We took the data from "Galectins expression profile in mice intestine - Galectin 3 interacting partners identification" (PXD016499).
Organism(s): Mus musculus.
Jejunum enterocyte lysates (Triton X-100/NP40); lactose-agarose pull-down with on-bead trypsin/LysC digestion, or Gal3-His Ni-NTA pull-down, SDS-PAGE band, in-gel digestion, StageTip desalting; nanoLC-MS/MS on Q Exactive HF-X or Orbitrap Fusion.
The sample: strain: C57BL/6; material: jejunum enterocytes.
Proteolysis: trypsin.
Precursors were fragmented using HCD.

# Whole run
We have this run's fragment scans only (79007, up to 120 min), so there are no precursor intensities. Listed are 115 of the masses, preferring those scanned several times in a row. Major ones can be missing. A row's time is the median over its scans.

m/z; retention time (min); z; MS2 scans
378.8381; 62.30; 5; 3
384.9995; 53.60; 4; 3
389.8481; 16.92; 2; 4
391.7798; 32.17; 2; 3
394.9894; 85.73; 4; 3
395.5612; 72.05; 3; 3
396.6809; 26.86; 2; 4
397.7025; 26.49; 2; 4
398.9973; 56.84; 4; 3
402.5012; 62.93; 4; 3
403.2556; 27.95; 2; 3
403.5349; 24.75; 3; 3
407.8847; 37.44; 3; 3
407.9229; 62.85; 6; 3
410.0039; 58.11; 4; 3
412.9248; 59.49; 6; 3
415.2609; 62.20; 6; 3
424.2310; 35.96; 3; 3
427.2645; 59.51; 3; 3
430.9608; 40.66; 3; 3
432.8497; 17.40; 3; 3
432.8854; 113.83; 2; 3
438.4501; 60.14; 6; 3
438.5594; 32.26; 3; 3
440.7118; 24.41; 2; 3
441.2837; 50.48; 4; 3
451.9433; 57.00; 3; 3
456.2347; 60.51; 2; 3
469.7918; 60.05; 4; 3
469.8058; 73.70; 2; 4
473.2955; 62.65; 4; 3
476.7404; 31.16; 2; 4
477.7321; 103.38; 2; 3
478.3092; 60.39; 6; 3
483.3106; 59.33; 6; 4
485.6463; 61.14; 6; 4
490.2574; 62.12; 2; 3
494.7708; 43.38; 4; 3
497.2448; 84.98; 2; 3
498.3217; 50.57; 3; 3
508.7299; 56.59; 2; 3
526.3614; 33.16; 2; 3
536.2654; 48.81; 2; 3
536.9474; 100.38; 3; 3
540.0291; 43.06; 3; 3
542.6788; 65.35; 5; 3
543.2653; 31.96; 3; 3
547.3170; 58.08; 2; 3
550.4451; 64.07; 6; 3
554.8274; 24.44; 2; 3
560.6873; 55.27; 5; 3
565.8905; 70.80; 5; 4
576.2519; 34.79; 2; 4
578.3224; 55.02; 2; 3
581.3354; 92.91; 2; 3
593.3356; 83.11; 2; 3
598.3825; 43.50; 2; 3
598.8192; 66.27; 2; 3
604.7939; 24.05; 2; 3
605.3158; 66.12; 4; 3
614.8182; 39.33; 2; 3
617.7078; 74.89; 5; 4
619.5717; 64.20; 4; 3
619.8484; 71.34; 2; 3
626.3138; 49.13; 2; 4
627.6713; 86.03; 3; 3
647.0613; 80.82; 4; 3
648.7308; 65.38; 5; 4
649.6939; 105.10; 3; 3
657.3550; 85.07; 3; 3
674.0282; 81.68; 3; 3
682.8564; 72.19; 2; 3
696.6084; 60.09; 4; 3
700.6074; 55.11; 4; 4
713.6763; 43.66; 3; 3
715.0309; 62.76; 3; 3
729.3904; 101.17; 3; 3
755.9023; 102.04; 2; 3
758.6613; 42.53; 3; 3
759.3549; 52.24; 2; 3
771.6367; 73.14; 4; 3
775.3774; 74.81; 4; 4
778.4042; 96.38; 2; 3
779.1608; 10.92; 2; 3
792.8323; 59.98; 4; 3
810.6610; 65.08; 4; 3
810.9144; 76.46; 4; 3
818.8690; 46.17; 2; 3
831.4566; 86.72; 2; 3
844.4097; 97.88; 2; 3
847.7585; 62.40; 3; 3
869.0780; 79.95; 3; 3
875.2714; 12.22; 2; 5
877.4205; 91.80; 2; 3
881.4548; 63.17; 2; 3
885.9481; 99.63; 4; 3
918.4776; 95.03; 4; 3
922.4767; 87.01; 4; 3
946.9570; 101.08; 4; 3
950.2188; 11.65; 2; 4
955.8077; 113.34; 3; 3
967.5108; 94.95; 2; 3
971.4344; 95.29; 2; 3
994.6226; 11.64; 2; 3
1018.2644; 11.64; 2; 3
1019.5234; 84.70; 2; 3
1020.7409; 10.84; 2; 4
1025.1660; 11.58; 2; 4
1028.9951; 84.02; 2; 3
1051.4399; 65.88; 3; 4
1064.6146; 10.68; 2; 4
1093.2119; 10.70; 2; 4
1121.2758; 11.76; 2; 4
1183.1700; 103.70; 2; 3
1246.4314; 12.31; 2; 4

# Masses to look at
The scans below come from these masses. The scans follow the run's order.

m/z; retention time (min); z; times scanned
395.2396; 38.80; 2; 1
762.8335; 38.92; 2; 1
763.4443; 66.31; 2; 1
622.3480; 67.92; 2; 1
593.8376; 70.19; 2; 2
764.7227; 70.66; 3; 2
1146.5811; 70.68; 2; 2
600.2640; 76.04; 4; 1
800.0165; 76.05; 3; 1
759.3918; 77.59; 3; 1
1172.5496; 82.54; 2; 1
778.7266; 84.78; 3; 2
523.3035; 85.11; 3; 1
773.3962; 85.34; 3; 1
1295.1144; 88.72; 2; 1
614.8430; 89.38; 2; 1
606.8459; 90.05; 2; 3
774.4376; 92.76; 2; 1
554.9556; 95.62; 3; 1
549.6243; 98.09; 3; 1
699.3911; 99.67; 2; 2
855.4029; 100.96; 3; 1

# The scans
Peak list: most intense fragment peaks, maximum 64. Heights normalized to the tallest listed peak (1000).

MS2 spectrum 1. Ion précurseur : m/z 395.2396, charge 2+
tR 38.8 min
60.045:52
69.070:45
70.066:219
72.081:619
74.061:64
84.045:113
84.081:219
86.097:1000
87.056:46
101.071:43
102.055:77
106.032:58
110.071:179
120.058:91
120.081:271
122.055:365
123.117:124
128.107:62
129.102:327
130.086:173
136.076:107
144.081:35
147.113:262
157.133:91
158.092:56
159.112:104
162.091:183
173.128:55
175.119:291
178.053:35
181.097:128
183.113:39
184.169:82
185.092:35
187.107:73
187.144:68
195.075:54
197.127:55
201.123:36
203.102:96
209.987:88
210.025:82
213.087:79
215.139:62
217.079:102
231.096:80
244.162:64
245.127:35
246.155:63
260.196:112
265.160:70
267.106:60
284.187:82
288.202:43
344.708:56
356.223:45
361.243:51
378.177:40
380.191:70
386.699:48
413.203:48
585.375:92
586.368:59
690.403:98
Proposed sequence: VSELTLK 95%
Peak labels: [(60.05, "immonium S"), (72.08, "immonium V"), (74.06, "immonium T"), (84.05, "immonium E-H2O"), (84.08, "immonium K-NH3"), (86.10, "immonium L/I"), (102.06, "immonium E"), (129.10, "y1-H2O"), (130.09, "y1-NH3"), (147.11, "y1"), (159.11, "a2"), (187.11, "b2"), (260.20, "y2"), (361.24, "y3"), (690.40, "y6")]

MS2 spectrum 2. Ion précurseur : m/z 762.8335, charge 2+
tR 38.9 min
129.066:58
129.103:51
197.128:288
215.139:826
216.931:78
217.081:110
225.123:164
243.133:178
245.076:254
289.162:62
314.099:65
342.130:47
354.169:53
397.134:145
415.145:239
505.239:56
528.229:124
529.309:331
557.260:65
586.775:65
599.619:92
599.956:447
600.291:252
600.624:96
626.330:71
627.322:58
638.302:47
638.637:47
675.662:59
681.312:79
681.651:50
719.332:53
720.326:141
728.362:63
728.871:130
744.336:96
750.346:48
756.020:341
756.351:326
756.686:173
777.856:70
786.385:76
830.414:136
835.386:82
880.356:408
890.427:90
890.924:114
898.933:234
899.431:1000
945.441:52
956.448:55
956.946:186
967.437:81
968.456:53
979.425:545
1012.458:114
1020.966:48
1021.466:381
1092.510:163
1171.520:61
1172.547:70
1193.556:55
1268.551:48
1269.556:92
Proposed sequence: DESTIVC[+57.0215]NTSEGGR 99%
Peak labels: [(217.08, "a2"), (245.08, "b2"), (289.16, "y3"), (314.10, "b3-H2O"), (415.15, "b4-H2O"), (505.24, "y5"), (528.23, "b5-H2O"), (720.33, "y7"), (880.36, "y8"), (979.43, "y9"), (1092.51, "y10"), (1193.56, "y11")]

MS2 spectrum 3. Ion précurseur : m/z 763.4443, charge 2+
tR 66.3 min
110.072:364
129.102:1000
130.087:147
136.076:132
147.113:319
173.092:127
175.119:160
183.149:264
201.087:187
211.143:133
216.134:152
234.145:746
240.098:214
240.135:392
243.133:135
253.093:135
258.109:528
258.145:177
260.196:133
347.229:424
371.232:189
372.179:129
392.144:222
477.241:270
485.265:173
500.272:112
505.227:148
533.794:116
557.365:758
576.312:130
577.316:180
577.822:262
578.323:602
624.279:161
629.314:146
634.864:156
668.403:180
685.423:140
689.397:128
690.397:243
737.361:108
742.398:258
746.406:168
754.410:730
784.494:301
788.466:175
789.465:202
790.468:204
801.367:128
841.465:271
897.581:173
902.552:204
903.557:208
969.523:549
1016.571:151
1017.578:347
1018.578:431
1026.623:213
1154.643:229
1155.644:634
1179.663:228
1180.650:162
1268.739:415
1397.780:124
Proposed sequence: KELEEIVQPIISK 99%
Peak labels: [(129.10, "y1-H2O"), (130.09, "y1-NH3"), (147.11, "y1"), (183.15, "internal PI-CO"), (211.14, "internal PI"), (216.13, "y2-H2O"), (234.15, "y2"), (240.14, "b2-H2O"), (243.13, "internal EL"), (258.15, "b2"), (347.23, "y3"), (371.23, "b3"), (372.18, "internal ELE"), (485.27, "b8++"), (500.27, "b4"), (533.79, "b9++"), (557.37, "y5"), (629.31, "b5"), (668.40, "y6-NH3"), (685.42, "y6"), (690.40, "b12++"), (742.40, "b6"), (784.49, "y7"), (841.47, "b7"), (897.58, "y8"), (969.52, "b8"), (1026.62, "y9"), (1179.66, "b10"), (1268.74, "y11"), (1397.78, "y12")]

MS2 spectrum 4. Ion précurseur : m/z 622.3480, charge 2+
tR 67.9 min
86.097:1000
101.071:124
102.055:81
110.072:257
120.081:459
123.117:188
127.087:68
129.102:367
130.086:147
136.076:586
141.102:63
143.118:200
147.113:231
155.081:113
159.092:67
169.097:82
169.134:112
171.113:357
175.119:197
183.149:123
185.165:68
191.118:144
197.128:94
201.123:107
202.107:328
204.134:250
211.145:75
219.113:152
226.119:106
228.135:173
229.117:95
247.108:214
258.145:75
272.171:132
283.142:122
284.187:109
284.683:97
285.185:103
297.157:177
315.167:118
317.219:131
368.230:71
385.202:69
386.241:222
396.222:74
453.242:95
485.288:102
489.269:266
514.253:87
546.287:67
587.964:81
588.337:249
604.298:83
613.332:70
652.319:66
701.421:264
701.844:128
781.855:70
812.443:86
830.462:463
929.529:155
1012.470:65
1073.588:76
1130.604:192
Proposed sequence: LGGSVELVD[+57.0215]IGK 90%
Peak labels: [(86.10, "immonium L/I"), (102.06, "immonium E"), (129.10, "y1-H2O"), (130.09, "y1-NH3"), (143.12, "a2"), (147.11, "y1"), (171.11, "b2"), (201.12, "internal VE-CO"), (204.13, "y2"), (228.14, "b3"), (229.12, "internal VE"), (297.16, "b4-H2O"), (315.17, "b4"), (317.22, "y3"), (396.22, "b5-H2O"), (489.27, "y4"), (514.25, "internal ELVD[+57.0215]"), (588.34, "y5"), (701.42, "y6"), (812.44, "y7-H2O"), (830.46, "y7"), (929.53, "y8"), (1073.59, "y10"), (1130.60, "y11")]

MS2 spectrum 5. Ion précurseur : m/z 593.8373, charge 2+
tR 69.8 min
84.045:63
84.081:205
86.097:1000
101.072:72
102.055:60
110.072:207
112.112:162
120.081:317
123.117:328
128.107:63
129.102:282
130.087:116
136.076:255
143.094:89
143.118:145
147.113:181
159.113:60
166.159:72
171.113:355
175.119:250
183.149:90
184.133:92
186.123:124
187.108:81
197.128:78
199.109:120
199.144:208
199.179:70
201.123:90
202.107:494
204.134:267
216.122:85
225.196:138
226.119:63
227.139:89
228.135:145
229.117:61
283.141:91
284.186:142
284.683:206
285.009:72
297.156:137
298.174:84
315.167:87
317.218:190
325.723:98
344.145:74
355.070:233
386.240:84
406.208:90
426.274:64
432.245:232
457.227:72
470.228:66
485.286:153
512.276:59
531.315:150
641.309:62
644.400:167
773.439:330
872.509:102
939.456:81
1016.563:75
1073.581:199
Relative to scan 4, the neutral mass is about 57.02 Da lighter. Recurring here: that scan's b2, b3, b4, y1, y2 and y3. Shifted by that mass: that scan's y4 to 432.25, y5 to 531.32, y6 to 644.40, y7 to 773.44, y8 to 872.51.
Proposed sequence: LGGSVELVDIGK 99%
Peak labels: [(84.05, "immonium E-H2O"), (84.08, "immonium K-NH3"), (86.10, "immonium L/I"), (102.06, "immonium E"), (129.10, "y1-H2O"), (130.09, "y1-NH3"), (143.12, "a2"), (147.11, "y1"), (171.11, "b2"), (186.12, "y2-H2O"), (187.11, "y2-NH3"), (204.13, "y2"), (228.14, "b3"), (297.16, "b4-H2O"), (315.17, "b4"), (317.22, "y3"), (432.25, "y4"), (457.23, "internal ELVD"), (531.32, "y5"), (644.40, "y6"), (773.44, "y7"), (872.51, "y8"), (1016.56, "y10"), (1073.58, "y11")]

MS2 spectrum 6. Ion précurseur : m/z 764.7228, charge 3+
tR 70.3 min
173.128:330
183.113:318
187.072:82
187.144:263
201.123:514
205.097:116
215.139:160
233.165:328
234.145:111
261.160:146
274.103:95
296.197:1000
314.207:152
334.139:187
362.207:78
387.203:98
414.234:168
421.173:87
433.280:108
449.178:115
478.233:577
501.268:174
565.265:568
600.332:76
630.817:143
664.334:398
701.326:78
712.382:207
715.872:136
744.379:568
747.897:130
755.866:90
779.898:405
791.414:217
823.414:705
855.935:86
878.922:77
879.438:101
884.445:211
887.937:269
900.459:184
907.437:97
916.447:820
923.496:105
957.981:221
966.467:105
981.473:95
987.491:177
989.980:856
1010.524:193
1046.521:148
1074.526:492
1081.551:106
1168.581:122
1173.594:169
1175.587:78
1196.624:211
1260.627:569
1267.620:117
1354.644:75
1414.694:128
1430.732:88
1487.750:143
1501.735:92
Proposed sequence: VTIFGESAGGISVSSHVVSPM[+15.9949]SK 99%
Peak labels: [(173.13, "a2"), (183.11, "b2-H2O"), (187.07, "internal GE"), (187.14, "internal TI-CO"), (201.12, "b2"), (205.10, "internal FG"), (215.14, "internal TI"), (233.17, "internal IF-CO"), (234.15, "y2"), (261.16, "internal IF"), (274.10, "internal GES"), (296.20, "b3-H2O"), (314.21, "b3"), (334.14, "internal FGE"), (362.21, "internal TIF"), (414.23, "y4-CH4SO"), (421.17, "internal FGES"), (478.23, "y4"), (501.27, "y5-CH4SO"), (565.27, "y5"), (600.33, "y6-CH4SO"), (630.82, "y12++"), (664.33, "y6"), (712.38, "y15-CH4SO++"), (715.87, "y14++"), (744.38, "y15++"), (747.90, "y16-CH4SO++"), (779.90, "y16++"), (791.41, "y17-CH4SO++"), (823.41, "y17++"), (855.94, "y18-CH4SO++"), (878.92, "y18-H2O++"), (884.45, "y19-CH4SO++"), (887.94, "y18++"), (900.46, "y8"), (907.44, "y19-H2O++"), (916.45, "y19++"), (923.50, "y9-CH4SO"), (957.98, "y20-CH4SO++"), (981.47, "y20-NH3++"), (987.49, "y9"), (989.98, "y20++"), (1010.52, "y10-CH4SO"), (1046.52, "y21++"), (1074.53, "y10"), (1173.59, "y11"), (1196.62, "y12-CH4SO"), (1260.63, "y12"), (1430.73, "y14"), (1487.75, "y15")]

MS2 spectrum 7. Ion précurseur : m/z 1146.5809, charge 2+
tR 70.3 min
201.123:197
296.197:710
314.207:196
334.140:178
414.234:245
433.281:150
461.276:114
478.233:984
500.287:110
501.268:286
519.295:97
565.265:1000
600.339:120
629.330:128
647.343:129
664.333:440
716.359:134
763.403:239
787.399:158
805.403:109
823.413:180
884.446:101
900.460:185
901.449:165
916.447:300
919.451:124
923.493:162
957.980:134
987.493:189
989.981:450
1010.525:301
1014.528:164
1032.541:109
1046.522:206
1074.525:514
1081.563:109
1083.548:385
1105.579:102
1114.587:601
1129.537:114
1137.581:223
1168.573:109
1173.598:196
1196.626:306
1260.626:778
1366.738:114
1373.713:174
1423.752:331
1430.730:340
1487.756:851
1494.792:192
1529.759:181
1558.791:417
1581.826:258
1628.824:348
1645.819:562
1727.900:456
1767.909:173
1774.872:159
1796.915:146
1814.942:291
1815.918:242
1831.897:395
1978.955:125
The same neutral mass as scan 6, in a different charge state and at about the same time. Shared peaks include that scan's y11, y12, y14, y15, y17++, y19++, y20++ and y21++.
Proposed sequence: VTIFGESAGGISVSSHVVSPM[+15.9949]SK 99%
Peak labels: [(201.12, "b2"), (296.20, "b3-H2O"), (314.21, "b3"), (334.14, "internal FGE"), (414.23, "y4-CH4SO"), (433.28, "a4"), (461.28, "b4"), (478.23, "y4"), (500.29, "b5-H2O"), (501.27, "y5-CH4SO"), (565.27, "y5"), (600.34, "y6-CH4SO"), (629.33, "b6-H2O"), (647.34, "b6"), (664.33, "y6"), (716.36, "b7-H2O"), (763.40, "y7"), (787.40, "b8-H2O"), (805.40, "b8"), (823.41, "y17++"), (884.45, "y19-CH4SO++"), (900.46, "y8"), (901.45, "b10-H2O"), (916.45, "y19++"), (919.45, "b10"), (923.49, "y9-CH4SO"), (957.98, "y20-CH4SO++"), (987.49, "y9"), (989.98, "y20++"), (1010.53, "y10-CH4SO"), (1014.53, "b11-H2O"), (1032.54, "b11"), (1046.52, "y21++"), (1074.53, "y10"), (1114.59, "parent-CH4SO++"), (1137.58, "parent-H2O++"), (1173.60, "y11"), (1196.63, "y12-CH4SO"), (1260.63, "y12"), (1366.74, "y14-CH4SO"), (1373.71, "y13"), (1423.75, "y15-CH4SO"), (1430.73, "y14"), (1487.76, "y15"), (1494.79, "y16-CH4SO"), (1529.76, "b16"), (1558.79, "y16"), (1581.83, "y17-CH4SO"), (1628.82, "b17"), (1645.82, "y17"), (1727.90, "b18"), (1774.87, "y18"), (1796.92, "b19-H2O"), (1814.94, "b19"), (1831.90, "y19"), (1978.96, "y20")]

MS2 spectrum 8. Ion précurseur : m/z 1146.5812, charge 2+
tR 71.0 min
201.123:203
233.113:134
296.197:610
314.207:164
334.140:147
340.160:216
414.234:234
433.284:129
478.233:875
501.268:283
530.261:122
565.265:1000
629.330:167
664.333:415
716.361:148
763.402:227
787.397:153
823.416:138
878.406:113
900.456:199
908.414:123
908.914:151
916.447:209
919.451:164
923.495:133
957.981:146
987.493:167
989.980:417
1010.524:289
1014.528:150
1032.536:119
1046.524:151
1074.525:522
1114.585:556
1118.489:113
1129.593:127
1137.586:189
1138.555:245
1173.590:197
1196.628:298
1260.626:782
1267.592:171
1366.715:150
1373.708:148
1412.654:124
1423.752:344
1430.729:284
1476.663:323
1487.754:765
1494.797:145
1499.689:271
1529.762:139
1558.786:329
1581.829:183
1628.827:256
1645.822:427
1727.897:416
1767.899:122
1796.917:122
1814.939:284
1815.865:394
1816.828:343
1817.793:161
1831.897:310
Same precursor as scan 7. Recurring here: scan 7's y15, y16, y17, y17++, y19, y19++, y20++ and y21++.
Proposed sequence: VTIFGESAGGISVSSHVVSPM[+15.9949]SK 99%
Peak labels: [(201.12, "b2"), (296.20, "b3-H2O"), (314.21, "b3"), (334.14, "internal FGE"), (414.23, "y4-CH4SO"), (478.23, "y4"), (501.27, "y5-CH4SO"), (565.27, "y5"), (629.33, "b6-H2O"), (664.33, "y6"), (716.36, "b7-H2O"), (763.40, "y7"), (787.40, "b8-H2O"), (823.42, "y17++"), (900.46, "y8"), (916.45, "y19++"), (919.45, "b10"), (923.50, "y9-CH4SO"), (957.98, "y20-CH4SO++"), (987.49, "y9"), (989.98, "y20++"), (1010.52, "y10-CH4SO"), (1014.53, "b11-H2O"), (1032.54, "b11"), (1046.52, "y21++"), (1074.53, "y10"), (1114.59, "parent-CH4SO++"), (1137.59, "parent-H2O++"), (1173.59, "y11"), (1196.63, "y12-CH4SO"), (1260.63, "y12"), (1373.71, "y13"), (1423.75, "y15-CH4SO"), (1430.73, "y14"), (1487.75, "y15"), (1494.80, "y16-CH4SO"), (1529.76, "b16"), (1558.79, "y16"), (1581.83, "y17-CH4SO"), (1628.83, "b17"), (1645.82, "y17"), (1727.90, "b18"), (1796.92, "b19-H2O"), (1814.94, "b19"), (1831.90, "y19")]

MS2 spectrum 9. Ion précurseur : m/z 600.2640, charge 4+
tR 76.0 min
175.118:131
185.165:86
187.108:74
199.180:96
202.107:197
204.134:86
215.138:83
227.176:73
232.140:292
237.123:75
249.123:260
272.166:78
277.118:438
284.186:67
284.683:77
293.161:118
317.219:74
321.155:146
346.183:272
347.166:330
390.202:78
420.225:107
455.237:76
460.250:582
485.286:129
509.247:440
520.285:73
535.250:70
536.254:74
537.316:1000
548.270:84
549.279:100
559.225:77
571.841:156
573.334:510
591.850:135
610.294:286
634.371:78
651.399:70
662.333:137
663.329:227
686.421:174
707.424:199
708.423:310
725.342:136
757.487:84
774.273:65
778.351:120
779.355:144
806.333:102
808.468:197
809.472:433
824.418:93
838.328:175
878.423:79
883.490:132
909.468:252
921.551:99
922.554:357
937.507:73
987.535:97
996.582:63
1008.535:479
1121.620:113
Proposed sequence: KPGM[+15.9949]FFNPEESELDLTYGNR, carrying a calcium ion in place of two protons (+37.947 Da) at an undetermined site 25% or KP[+15.9949]GMFFNPEESELDLTYGNR with a calcium ion in place of two protons (+37.947 Da) (unlocalised) 10%
These differ only in where the modification sits.
Peak labels, taking the likeliest candidate: [(175.12, "y1"), (346.18, "y3"), (509.25, "y4"), (610.29, "y5"), (838.33, "b14++")]

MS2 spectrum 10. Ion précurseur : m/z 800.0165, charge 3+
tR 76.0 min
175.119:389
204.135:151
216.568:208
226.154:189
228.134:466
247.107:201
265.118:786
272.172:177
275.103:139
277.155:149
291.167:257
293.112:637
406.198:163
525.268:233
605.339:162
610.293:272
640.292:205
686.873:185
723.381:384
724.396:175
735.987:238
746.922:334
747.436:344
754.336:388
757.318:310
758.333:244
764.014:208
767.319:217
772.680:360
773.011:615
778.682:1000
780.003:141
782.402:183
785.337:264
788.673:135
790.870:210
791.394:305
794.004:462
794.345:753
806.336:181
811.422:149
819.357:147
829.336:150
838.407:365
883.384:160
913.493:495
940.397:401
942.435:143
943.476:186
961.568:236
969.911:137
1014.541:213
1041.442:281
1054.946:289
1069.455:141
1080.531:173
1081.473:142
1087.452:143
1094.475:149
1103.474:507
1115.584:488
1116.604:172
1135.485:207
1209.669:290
Proposed sequence: KPGM[+15.9949]FFNPEESELDLTYGNR with a calcium ion in place of two protons (+37.947 Da); the site is not settled 30% or KP[+15.9949]GMFFNPEESELDLTYGNR and a calcium ion in place of two protons (+37.947 Da), position not fixed by the fragments 10%
These differ only in where the modification sits.
Peak labels, taking the likeliest candidate: [(175.12, "y1"), (226.15, "b2"), (610.29, "y5"), (640.29, "y11-NH3++"), (723.38, "y6"), (757.32, "y19+++"), (778.68, "parent-CH4SO+++"), (794.00, "parent-H2O+++"), (794.35, "parent-NH3+++"), (829.34, "b14-H2O++"), (1080.53, "y9"), (1103.47, "b19-H2O++"), (1135.49, "y19++")]

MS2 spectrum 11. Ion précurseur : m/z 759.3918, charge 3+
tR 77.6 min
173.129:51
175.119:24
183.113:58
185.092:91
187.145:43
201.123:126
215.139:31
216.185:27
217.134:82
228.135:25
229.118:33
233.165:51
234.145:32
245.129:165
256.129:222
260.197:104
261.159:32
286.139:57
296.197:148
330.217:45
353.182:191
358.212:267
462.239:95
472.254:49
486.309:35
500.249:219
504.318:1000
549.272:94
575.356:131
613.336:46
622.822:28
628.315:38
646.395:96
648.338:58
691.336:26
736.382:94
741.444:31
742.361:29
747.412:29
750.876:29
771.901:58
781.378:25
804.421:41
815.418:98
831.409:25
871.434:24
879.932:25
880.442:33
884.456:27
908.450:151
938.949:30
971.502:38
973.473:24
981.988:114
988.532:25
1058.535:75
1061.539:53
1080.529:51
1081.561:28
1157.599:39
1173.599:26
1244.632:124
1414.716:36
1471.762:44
Against scan 6, the neutral mass is about 15.99 Da lighter. The peaks in common include scan 6's b2 and y2. Shifted by that mass: that scan's y4 to 462.24, y5 to 549.27, y6 to 648.34, y8 to 884.46, y9 to 971.50.
Proposed sequence: VTIFGESAGGISVSSHVVSPMSK 99%
Peak labels: [(173.13, "a2"), (183.11, "b2-H2O"), (201.12, "b2"), (228.14, "internal GGI"), (234.15, "y2"), (296.20, "b3-H2O"), (462.24, "y4"), (549.27, "y5"), (622.82, "y12++"), (648.34, "y6"), (736.38, "y15++"), (747.41, "y7"), (771.90, "y16++"), (815.42, "y17++"), (871.43, "y18-NH3++"), (879.93, "y18++"), (884.46, "y8"), (908.45, "y19++"), (971.50, "y9"), (973.47, "y20-NH3++"), (981.99, "y20++"), (1058.54, "y10"), (1080.53, "y22-NH3++"), (1157.60, "y11"), (1244.63, "y12"), (1471.76, "y15")]

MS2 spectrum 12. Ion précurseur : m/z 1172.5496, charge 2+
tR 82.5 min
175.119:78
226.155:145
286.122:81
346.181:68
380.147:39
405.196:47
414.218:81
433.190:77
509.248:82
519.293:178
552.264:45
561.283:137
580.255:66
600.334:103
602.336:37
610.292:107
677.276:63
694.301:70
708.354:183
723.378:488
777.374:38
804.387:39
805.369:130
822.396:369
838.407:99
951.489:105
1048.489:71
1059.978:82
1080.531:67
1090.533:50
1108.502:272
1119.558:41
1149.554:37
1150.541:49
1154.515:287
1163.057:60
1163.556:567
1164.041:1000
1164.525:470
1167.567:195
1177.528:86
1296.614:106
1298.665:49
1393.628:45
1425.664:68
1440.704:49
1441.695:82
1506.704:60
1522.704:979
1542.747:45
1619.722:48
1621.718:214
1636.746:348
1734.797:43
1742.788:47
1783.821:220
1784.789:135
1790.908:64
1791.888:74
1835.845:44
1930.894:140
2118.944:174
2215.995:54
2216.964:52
Proposed sequence: KPGMFFNPEESELDLTYGNR 99%
Peak labels: [(175.12, "y1"), (226.16, "b2"), (286.12, "internal PGM"), (346.18, "y3"), (414.22, "b4"), (433.19, "internal PGMF"), (509.25, "y4"), (561.28, "b5"), (580.26, "internal PGMFF"), (610.29, "y5"), (694.30, "internal PGMFFN"), (708.35, "b6"), (723.38, "y6"), (804.39, "b7-H2O"), (805.37, "b7-NH3"), (822.40, "b7"), (838.41, "y7"), (951.49, "y8"), (1048.49, "b9"), (1059.98, "y18++"), (1080.53, "y9"), (1108.50, "y19++"), (1149.55, "y10-H2O"), (1150.54, "y10-NH3"), (1163.56, "parent-H2O++"), (1164.04, "parent-NH3++"), (1167.57, "y10"), (1177.53, "b10"), (1296.61, "y11"), (1393.63, "b12"), (1425.66, "y12"), (1506.70, "b13"), (1522.70, "y13"), (1619.72, "y14-NH3"), (1621.72, "b14"), (1636.75, "y14"), (1734.80, "b15"), (1783.82, "y15"), (1835.85, "b16"), (1930.89, "y16"), (2118.94, "y18"), (2216.00, "y19")]

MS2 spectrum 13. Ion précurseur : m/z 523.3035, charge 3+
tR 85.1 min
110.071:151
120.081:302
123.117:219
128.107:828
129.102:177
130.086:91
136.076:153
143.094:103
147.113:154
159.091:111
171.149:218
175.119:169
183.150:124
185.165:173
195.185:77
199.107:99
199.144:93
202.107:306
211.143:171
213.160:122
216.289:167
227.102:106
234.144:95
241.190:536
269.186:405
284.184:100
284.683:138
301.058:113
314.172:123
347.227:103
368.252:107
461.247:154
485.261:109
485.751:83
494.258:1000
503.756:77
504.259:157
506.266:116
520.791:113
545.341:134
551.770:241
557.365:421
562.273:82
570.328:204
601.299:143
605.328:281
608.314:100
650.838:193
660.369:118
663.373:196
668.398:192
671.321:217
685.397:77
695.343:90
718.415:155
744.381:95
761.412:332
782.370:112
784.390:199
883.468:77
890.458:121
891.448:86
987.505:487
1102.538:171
Proposed sequence: none found

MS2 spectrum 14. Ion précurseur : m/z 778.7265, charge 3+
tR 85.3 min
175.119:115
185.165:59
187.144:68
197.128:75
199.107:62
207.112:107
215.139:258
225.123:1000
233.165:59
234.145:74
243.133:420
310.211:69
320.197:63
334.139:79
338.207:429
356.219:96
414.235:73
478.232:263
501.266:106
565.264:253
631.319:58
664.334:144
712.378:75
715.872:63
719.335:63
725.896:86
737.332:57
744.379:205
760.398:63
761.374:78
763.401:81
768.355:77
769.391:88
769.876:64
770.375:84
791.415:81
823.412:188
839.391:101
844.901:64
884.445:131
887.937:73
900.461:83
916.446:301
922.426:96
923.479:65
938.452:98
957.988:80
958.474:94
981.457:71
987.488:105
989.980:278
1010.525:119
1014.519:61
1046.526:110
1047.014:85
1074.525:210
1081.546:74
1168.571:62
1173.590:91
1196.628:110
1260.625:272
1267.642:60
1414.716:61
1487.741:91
Against scan 8, the neutral mass is about 42.01 Da heavier. The peaks in common include scan 8's y9, y10, y11, y15, y17++, y19++, y20++ and y21++. Shifted by that mass: that scan's b2 to 243.13, b3 to 356.22.
Proposed sequence: [+42.0106]-VTIFGESAGGISVSSHVVSPM[+15.9949]SK 85%
Peak labels: [(215.14, "a2"), (225.12, "b2-H2O"), (234.15, "y2"), (243.13, "b2"), (334.14, "internal FGE"), (338.21, "b3-H2O"), (356.22, "b3"), (414.24, "y4-CH4SO"), (478.23, "y4"), (501.27, "y5-CH4SO"), (565.26, "y5"), (664.33, "y6"), (712.38, "y15-CH4SO++"), (715.87, "y14++"), (744.38, "y15++"), (763.40, "y7"), (791.42, "y17-CH4SO++"), (823.41, "y17++"), (884.45, "y19-CH4SO++"), (887.94, "y18++"), (900.46, "y8"), (916.45, "y19++"), (981.46, "y20-NH3++"), (987.49, "y9"), (989.98, "y20++"), (1010.53, "y10-CH4SO"), (1014.52, "y21-CH4SO++"), (1046.53, "y21++"), (1074.53, "y10"), (1173.59, "y11"), (1196.63, "y12-CH4SO"), (1487.74, "y15")]

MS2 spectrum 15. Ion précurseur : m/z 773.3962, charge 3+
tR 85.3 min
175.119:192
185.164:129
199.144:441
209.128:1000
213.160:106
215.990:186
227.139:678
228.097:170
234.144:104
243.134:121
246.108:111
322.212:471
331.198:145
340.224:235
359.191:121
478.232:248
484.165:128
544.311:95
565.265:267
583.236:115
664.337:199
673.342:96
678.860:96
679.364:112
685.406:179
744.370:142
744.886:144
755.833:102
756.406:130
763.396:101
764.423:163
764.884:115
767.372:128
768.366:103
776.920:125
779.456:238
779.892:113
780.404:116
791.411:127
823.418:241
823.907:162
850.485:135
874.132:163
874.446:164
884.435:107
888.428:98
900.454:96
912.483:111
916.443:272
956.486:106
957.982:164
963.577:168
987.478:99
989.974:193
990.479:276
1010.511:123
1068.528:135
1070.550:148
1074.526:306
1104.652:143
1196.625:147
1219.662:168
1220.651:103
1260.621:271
Relative to scan 8, the neutral mass is about 26.02 Da heavier. Recurring here: scan 8's y7, y8, y9, y10, y12, y17++, y19++ and y20++. Moved by the same mass: that scan's b2 to 227.14, b3 to 340.22.
Proposed sequence: [+26.0157]-VTIFGESAGGISVSSHVVSPM[+15.9949]SK 85%
Peak labels: [(199.14, "a2"), (209.13, "b2-H2O"), (227.14, "b2"), (234.14, "y2"), (322.21, "b3-H2O"), (340.22, "b3"), (478.23, "y4"), (544.31, "b5"), (565.27, "y5"), (664.34, "y6"), (744.37, "y15++"), (763.40, "y7"), (779.89, "y16++"), (791.41, "y17-CH4SO++"), (823.42, "y17++"), (900.45, "y8"), (916.44, "y19++"), (957.98, "y20-CH4SO++"), (987.48, "y9"), (989.97, "y20++"), (990.48, "y20++ 13C"), (1074.53, "y10"), (1196.63, "y12-CH4SO"), (1260.62, "y12")]

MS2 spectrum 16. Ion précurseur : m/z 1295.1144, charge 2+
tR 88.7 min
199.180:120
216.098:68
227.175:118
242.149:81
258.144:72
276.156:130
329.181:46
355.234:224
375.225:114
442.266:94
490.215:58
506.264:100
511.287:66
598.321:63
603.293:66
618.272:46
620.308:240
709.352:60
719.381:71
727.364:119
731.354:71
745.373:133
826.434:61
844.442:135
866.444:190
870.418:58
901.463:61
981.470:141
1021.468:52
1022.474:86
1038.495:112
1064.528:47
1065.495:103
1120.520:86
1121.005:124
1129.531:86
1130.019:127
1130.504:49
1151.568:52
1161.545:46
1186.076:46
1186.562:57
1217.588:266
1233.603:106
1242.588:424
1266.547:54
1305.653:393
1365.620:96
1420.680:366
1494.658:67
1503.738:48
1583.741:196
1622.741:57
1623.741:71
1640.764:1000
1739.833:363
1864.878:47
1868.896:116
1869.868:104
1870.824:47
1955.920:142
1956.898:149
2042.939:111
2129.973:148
Proposed sequence: unidentified

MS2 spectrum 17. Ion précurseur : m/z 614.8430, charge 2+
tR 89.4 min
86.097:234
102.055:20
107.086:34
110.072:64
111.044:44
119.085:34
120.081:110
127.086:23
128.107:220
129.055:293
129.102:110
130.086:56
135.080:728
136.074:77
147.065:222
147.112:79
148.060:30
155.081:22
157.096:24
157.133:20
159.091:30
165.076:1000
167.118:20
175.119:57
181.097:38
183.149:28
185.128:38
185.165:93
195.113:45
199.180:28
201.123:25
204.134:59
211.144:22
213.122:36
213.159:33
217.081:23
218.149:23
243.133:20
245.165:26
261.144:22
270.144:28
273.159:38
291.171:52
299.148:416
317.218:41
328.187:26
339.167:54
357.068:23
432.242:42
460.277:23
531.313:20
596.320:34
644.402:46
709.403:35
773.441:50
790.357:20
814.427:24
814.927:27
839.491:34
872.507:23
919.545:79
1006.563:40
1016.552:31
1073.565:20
Compared with scan 4, the neutral mass is about 15.01 Da lighter. The peaks in common include that scan's y1, y2 and y3. Shifted by that mass: scan 4's b3 to 213.12 (b2 here).
Proposed sequence: [+42.0106]-LGGSVELVDIGK 75%
Peak labels: [(86.10, "immonium L/I"), (102.06, "immonium E"), (128.11, "a1"), (129.10, "y1-H2O"), (130.09, "y1-NH3"), (147.11, "y1"), (185.13, "a2"), (195.11, "b2-H2O"), (204.13, "y2"), (213.12, "b2"), (270.14, "b3"), (317.22, "y3"), (328.19, "internal LVD"), (339.17, "b4-H2O"), (432.24, "y4"), (531.31, "y5"), (644.40, "y6"), (773.44, "y7"), (872.51, "y8"), (1016.55, "y10")]

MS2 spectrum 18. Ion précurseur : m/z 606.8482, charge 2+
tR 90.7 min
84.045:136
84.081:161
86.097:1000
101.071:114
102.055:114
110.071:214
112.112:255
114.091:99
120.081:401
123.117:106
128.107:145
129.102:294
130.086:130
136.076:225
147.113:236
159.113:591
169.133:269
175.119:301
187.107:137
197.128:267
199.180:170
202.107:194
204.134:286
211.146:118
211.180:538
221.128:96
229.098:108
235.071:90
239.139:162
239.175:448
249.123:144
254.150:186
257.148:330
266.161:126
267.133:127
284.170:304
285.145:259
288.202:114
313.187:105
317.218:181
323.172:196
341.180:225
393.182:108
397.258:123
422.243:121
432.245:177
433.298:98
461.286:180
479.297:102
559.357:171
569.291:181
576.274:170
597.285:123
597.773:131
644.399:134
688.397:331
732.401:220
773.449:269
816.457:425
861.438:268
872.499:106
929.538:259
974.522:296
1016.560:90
Compared with scan 5, the neutral mass is about 26.02 Da heavier. Shared peaks include scan 5's y1, y2, y3, y4, y6, y8 and y10. Moved by the same mass: scan 5's b2 to 197.13, b3 to 254.15, b4 to 341.18.
Proposed sequence: [+26.0157]-LGGSVELVDIGK 90%
Peak labels: [(84.05, "immonium E-H2O"), (84.08, "immonium K-NH3"), (86.10, "immonium L/I"), (102.06, "immonium E"), (112.11, "a1"), (129.10, "y1-H2O"), (130.09, "y1-NH3"), (147.11, "y1"), (169.13, "a2"), (187.11, "y2-NH3"), (197.13, "b2"), (204.13, "y2"), (254.15, "b3"), (313.19, "a4"), (317.22, "y3"), (323.17, "b4-H2O"), (341.18, "b4"), (422.24, "b5-H2O"), (432.25, "y4"), (569.29, "b6"), (644.40, "y6"), (872.50, "y8"), (1016.56, "y10")]

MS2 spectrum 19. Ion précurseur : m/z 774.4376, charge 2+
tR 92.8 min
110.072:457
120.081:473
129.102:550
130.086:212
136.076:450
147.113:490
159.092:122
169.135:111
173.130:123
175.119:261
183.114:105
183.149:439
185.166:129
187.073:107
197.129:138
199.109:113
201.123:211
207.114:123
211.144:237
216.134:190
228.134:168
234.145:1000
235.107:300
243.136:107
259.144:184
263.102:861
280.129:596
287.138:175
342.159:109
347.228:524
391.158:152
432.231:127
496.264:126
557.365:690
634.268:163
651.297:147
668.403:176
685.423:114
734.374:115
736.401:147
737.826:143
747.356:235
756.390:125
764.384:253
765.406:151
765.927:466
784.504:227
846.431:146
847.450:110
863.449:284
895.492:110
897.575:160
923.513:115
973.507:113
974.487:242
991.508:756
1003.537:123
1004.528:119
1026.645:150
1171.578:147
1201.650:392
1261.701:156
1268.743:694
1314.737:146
Relative to scan 3, the neutral mass is about 21.99 Da heavier. Shared peaks include that scan's y1, y2, y3, y5, y6, y7, y8 and y11. Shifted by that mass: that scan's b2 to 280.13, b5 to 651.30, b6 to 764.38, b7 to 863.45, b8 to 991.51.
Proposed sequence: KELEEIVQPIISK + a sodium ion in place of a proton (+21.982 Da) (site open) 90%
Peak labels: [(129.10, "y1-H2O"), (130.09, "y1-NH3"), (147.11, "y1"), (173.13, "internal IS-CO"), (183.11, "internal IS-H2O"), (183.15, "internal PI-CO"), (201.12, "internal IS"), (211.14, "internal PI"), (216.13, "y2-H2O"), (228.13, "internal VQ"), (234.15, "y2"), (243.14, "internal LE"), (263.10, "b2-NH3"), (280.13, "b2"), (347.23, "y3"), (432.23, "b7++"), (496.26, "b8++"), (557.37, "y5"), (634.27, "b5-NH3"), (651.30, "b5"), (668.40, "y6-NH3"), (685.42, "y6"), (747.36, "b6-NH3"), (764.38, "b6"), (765.93, "parent-NH3++"), (784.50, "y7"), (846.43, "b7-NH3"), (863.45, "b7"), (897.58, "y8"), (973.51, "b8-H2O"), (974.49, "b8-NH3"), (991.51, "b8"), (1201.65, "b10"), (1268.74, "y11"), (1314.74, "b11")]

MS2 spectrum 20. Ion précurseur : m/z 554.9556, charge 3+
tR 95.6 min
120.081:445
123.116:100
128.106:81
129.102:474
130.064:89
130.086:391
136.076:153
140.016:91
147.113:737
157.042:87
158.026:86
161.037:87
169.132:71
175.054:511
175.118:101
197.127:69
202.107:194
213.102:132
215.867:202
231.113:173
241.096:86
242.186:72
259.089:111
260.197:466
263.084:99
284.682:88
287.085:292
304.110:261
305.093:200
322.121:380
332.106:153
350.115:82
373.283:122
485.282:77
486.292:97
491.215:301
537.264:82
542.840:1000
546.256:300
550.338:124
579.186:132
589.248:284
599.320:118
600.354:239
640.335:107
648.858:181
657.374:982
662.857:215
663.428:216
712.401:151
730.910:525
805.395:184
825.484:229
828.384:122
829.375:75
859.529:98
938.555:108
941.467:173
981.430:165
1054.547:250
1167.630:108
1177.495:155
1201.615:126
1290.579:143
Proposed sequence: [+42.0106]-C[+57.0215]FNDLRAEELLLK 85%
Peak labels: [(120.08, "immonium F"), (129.10, "y1-H2O"), (130.09, "y1-NH3"), (147.11, "y1"), (175.05, "a1"), (242.19, "y2-H2O"), (260.20, "y2"), (322.12, "a2"), (332.11, "b2-H2O"), (350.12, "b2"), (373.28, "y3"), (542.84, "y9++"), (579.19, "b4"), (589.25, "b9++"), (600.35, "y10++"), (648.86, "y11-NH3++"), (657.37, "y11++"), (730.91, "y12++"), (1177.50, "b9"), (1290.58, "b10")]

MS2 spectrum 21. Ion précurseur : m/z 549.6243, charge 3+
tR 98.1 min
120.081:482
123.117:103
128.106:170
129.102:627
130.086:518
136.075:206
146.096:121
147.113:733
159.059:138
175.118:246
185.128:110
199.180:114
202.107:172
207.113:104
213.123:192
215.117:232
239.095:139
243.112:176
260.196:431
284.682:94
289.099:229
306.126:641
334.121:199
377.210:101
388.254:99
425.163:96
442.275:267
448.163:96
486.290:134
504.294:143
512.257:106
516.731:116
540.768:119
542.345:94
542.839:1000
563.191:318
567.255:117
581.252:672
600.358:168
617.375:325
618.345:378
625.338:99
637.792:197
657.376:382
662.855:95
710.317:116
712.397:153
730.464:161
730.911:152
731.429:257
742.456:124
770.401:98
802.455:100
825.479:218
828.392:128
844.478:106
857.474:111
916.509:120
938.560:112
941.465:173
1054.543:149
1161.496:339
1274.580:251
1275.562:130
Against scan 20, this peptide measures about 15.99 Da lighter. Shared peaks include that scan's y1, y2, y9++, y10++, y11++ and y12++. Moved by the same mass, divided by the ion's charge: that scan's b2 to 334.12, b4 to 563.19, b9 to 1161.50, b9++ to 581.25, b10 to 1274.58.
Proposed sequence: [+26.0157]-C[+57.0215]FNDLRAEELLLK 90%
Peak labels: [(120.08, "immonium F"), (129.10, "y1-H2O"), (130.09, "y1-NH3"), (147.11, "y1"), (159.06, "a1"), (260.20, "y2"), (306.13, "a2"), (334.12, "b2"), (448.16, "b3"), (516.73, "b8++"), (542.84, "y9++"), (563.19, "b4"), (581.25, "b9++"), (600.36, "y10++"), (637.79, "b10++"), (657.38, "y11++"), (730.91, "y12++"), (1161.50, "b9"), (1274.58, "b10")]

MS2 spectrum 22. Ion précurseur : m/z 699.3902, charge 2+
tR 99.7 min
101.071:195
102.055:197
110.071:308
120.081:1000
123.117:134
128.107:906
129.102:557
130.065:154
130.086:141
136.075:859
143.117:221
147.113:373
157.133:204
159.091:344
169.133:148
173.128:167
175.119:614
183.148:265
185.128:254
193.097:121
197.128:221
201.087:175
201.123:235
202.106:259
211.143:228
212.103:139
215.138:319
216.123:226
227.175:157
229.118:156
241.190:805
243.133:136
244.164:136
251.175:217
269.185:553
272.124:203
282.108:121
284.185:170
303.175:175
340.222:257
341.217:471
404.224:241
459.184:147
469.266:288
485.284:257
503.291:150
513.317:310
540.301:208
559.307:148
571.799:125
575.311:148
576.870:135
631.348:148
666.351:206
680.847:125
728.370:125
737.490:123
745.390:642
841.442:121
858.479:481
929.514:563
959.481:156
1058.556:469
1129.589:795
Proposed sequence: [+42.0106]-LLAEALNQVTQR 80%
Peak labels: [(101.07, "immonium Q"), (102.06, "immonium E"), (128.11, "a1"), (157.13, "internal LA-CO"), (173.13, "internal VT-CO"), (175.12, "y1"), (185.13, "internal LA"), (201.09, "internal AE"), (201.12, "internal VT"), (241.19, "a2"), (251.18, "b2-H2O"), (269.19, "b2"), (272.12, "internal AEA"), (303.18, "y2"), (340.22, "b3"), (404.22, "y3"), (469.27, "b4"), (485.28, "y4-H2O"), (503.29, "y4"), (540.30, "b5"), (631.35, "y5"), (728.37, "y6-NH3"), (745.39, "y6"), (841.44, "y7-NH3"), (858.48, "y7"), (929.51, "y8"), (1058.56, "y9"), (1129.59, "y10")]

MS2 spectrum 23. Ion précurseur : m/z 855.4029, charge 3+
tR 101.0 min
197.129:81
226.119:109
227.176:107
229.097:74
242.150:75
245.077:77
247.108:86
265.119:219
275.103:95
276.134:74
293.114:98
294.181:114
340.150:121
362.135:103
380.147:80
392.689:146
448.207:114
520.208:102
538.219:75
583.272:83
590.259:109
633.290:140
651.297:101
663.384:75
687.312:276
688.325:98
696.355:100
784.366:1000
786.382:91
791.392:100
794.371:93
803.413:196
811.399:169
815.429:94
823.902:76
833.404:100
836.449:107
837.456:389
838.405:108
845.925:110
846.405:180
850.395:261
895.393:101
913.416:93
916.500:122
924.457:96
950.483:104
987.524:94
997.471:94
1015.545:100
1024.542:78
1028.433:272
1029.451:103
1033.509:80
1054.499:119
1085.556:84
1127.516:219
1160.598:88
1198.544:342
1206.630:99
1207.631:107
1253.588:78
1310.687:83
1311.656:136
Proposed sequence: [+42.0106]-SYSASIQAFQQIAVDEPPPEGC[+57.0215]K 85%
Peak labels: [(242.15, "internal IQ"), (245.08, "internal DE"), (247.11, "y4++"), (265.12, "a2"), (275.10, "b2-H2O"), (276.13, "internal FQ"), (293.11, "b2"), (362.14, "b3-H2O"), (380.15, "b3"), (392.69, "y7++"), (448.21, "y8-H2O++"), (520.21, "b5-H2O"), (538.22, "b5"), (590.26, "y5"), (633.29, "b6-H2O"), (651.30, "b6"), (687.31, "y6"), (784.37, "y7"), (850.40, "b8"), (895.39, "y8-H2O"), (913.42, "y8"), (997.47, "b9"), (1028.43, "y9"), (1127.52, "y10"), (1198.54, "y11"), (1253.59, "b11")]

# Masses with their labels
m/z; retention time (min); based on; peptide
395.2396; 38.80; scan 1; VSELTLK
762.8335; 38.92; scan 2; DESTIVC[+57.0215]NTSEGGR
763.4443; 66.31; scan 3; KELEEIVQPIISK
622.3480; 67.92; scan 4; LGGSVELVD[+57.0215]IGK
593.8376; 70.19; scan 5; LGGSVELVDIGK
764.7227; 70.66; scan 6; VTIFGESAGGISVSSHVVSPM[+15.9949]SK
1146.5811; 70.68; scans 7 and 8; VTIFGESAGGISVSSHVVSPM[+15.9949]SK
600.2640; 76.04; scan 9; KPGM[+15.9949]FFNPEESELDLTYGNR and a calcium ion in place of two protons (+37.947 Da), position not fixed by the fragments (only a guess)
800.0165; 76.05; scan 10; KPGM[+15.9949]FFNPEESELDLTYGNR with a calcium ion in place of two protons (+37.947 Da) (unlocalised) (only a guess)
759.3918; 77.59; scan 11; VTIFGESAGGISVSSHVVSPMSK
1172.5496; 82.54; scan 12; KPGMFFNPEESELDLTYGNR
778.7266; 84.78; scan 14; [+42.0106]-VTIFGESAGGISVSSHVVSPM[+15.9949]SK
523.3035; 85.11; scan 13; unknown
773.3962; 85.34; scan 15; [+26.0157]-VTIFGESAGGISVSSHVVSPM[+15.9949]SK
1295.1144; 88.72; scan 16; unknown
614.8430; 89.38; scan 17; [+42.0106]-LGGSVELVDIGK (uncertain)
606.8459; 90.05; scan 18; [+26.0157]-LGGSVELVDIGK
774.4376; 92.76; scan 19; KELEEIVQPIISK, carrying a sodium ion in place of a proton (+21.982 Da) at an undetermined site
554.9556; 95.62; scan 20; [+42.0106]-C[+57.0215]FNDLRAEELLLK
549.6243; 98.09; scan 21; [+26.0157]-C[+57.0215]FNDLRAEELLLK
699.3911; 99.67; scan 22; [+42.0106]-LLAEALNQVTQR (uncertain)
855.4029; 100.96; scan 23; [+42.0106]-SYSASIQAFQQIAVDEPPPEGC[+57.0215]K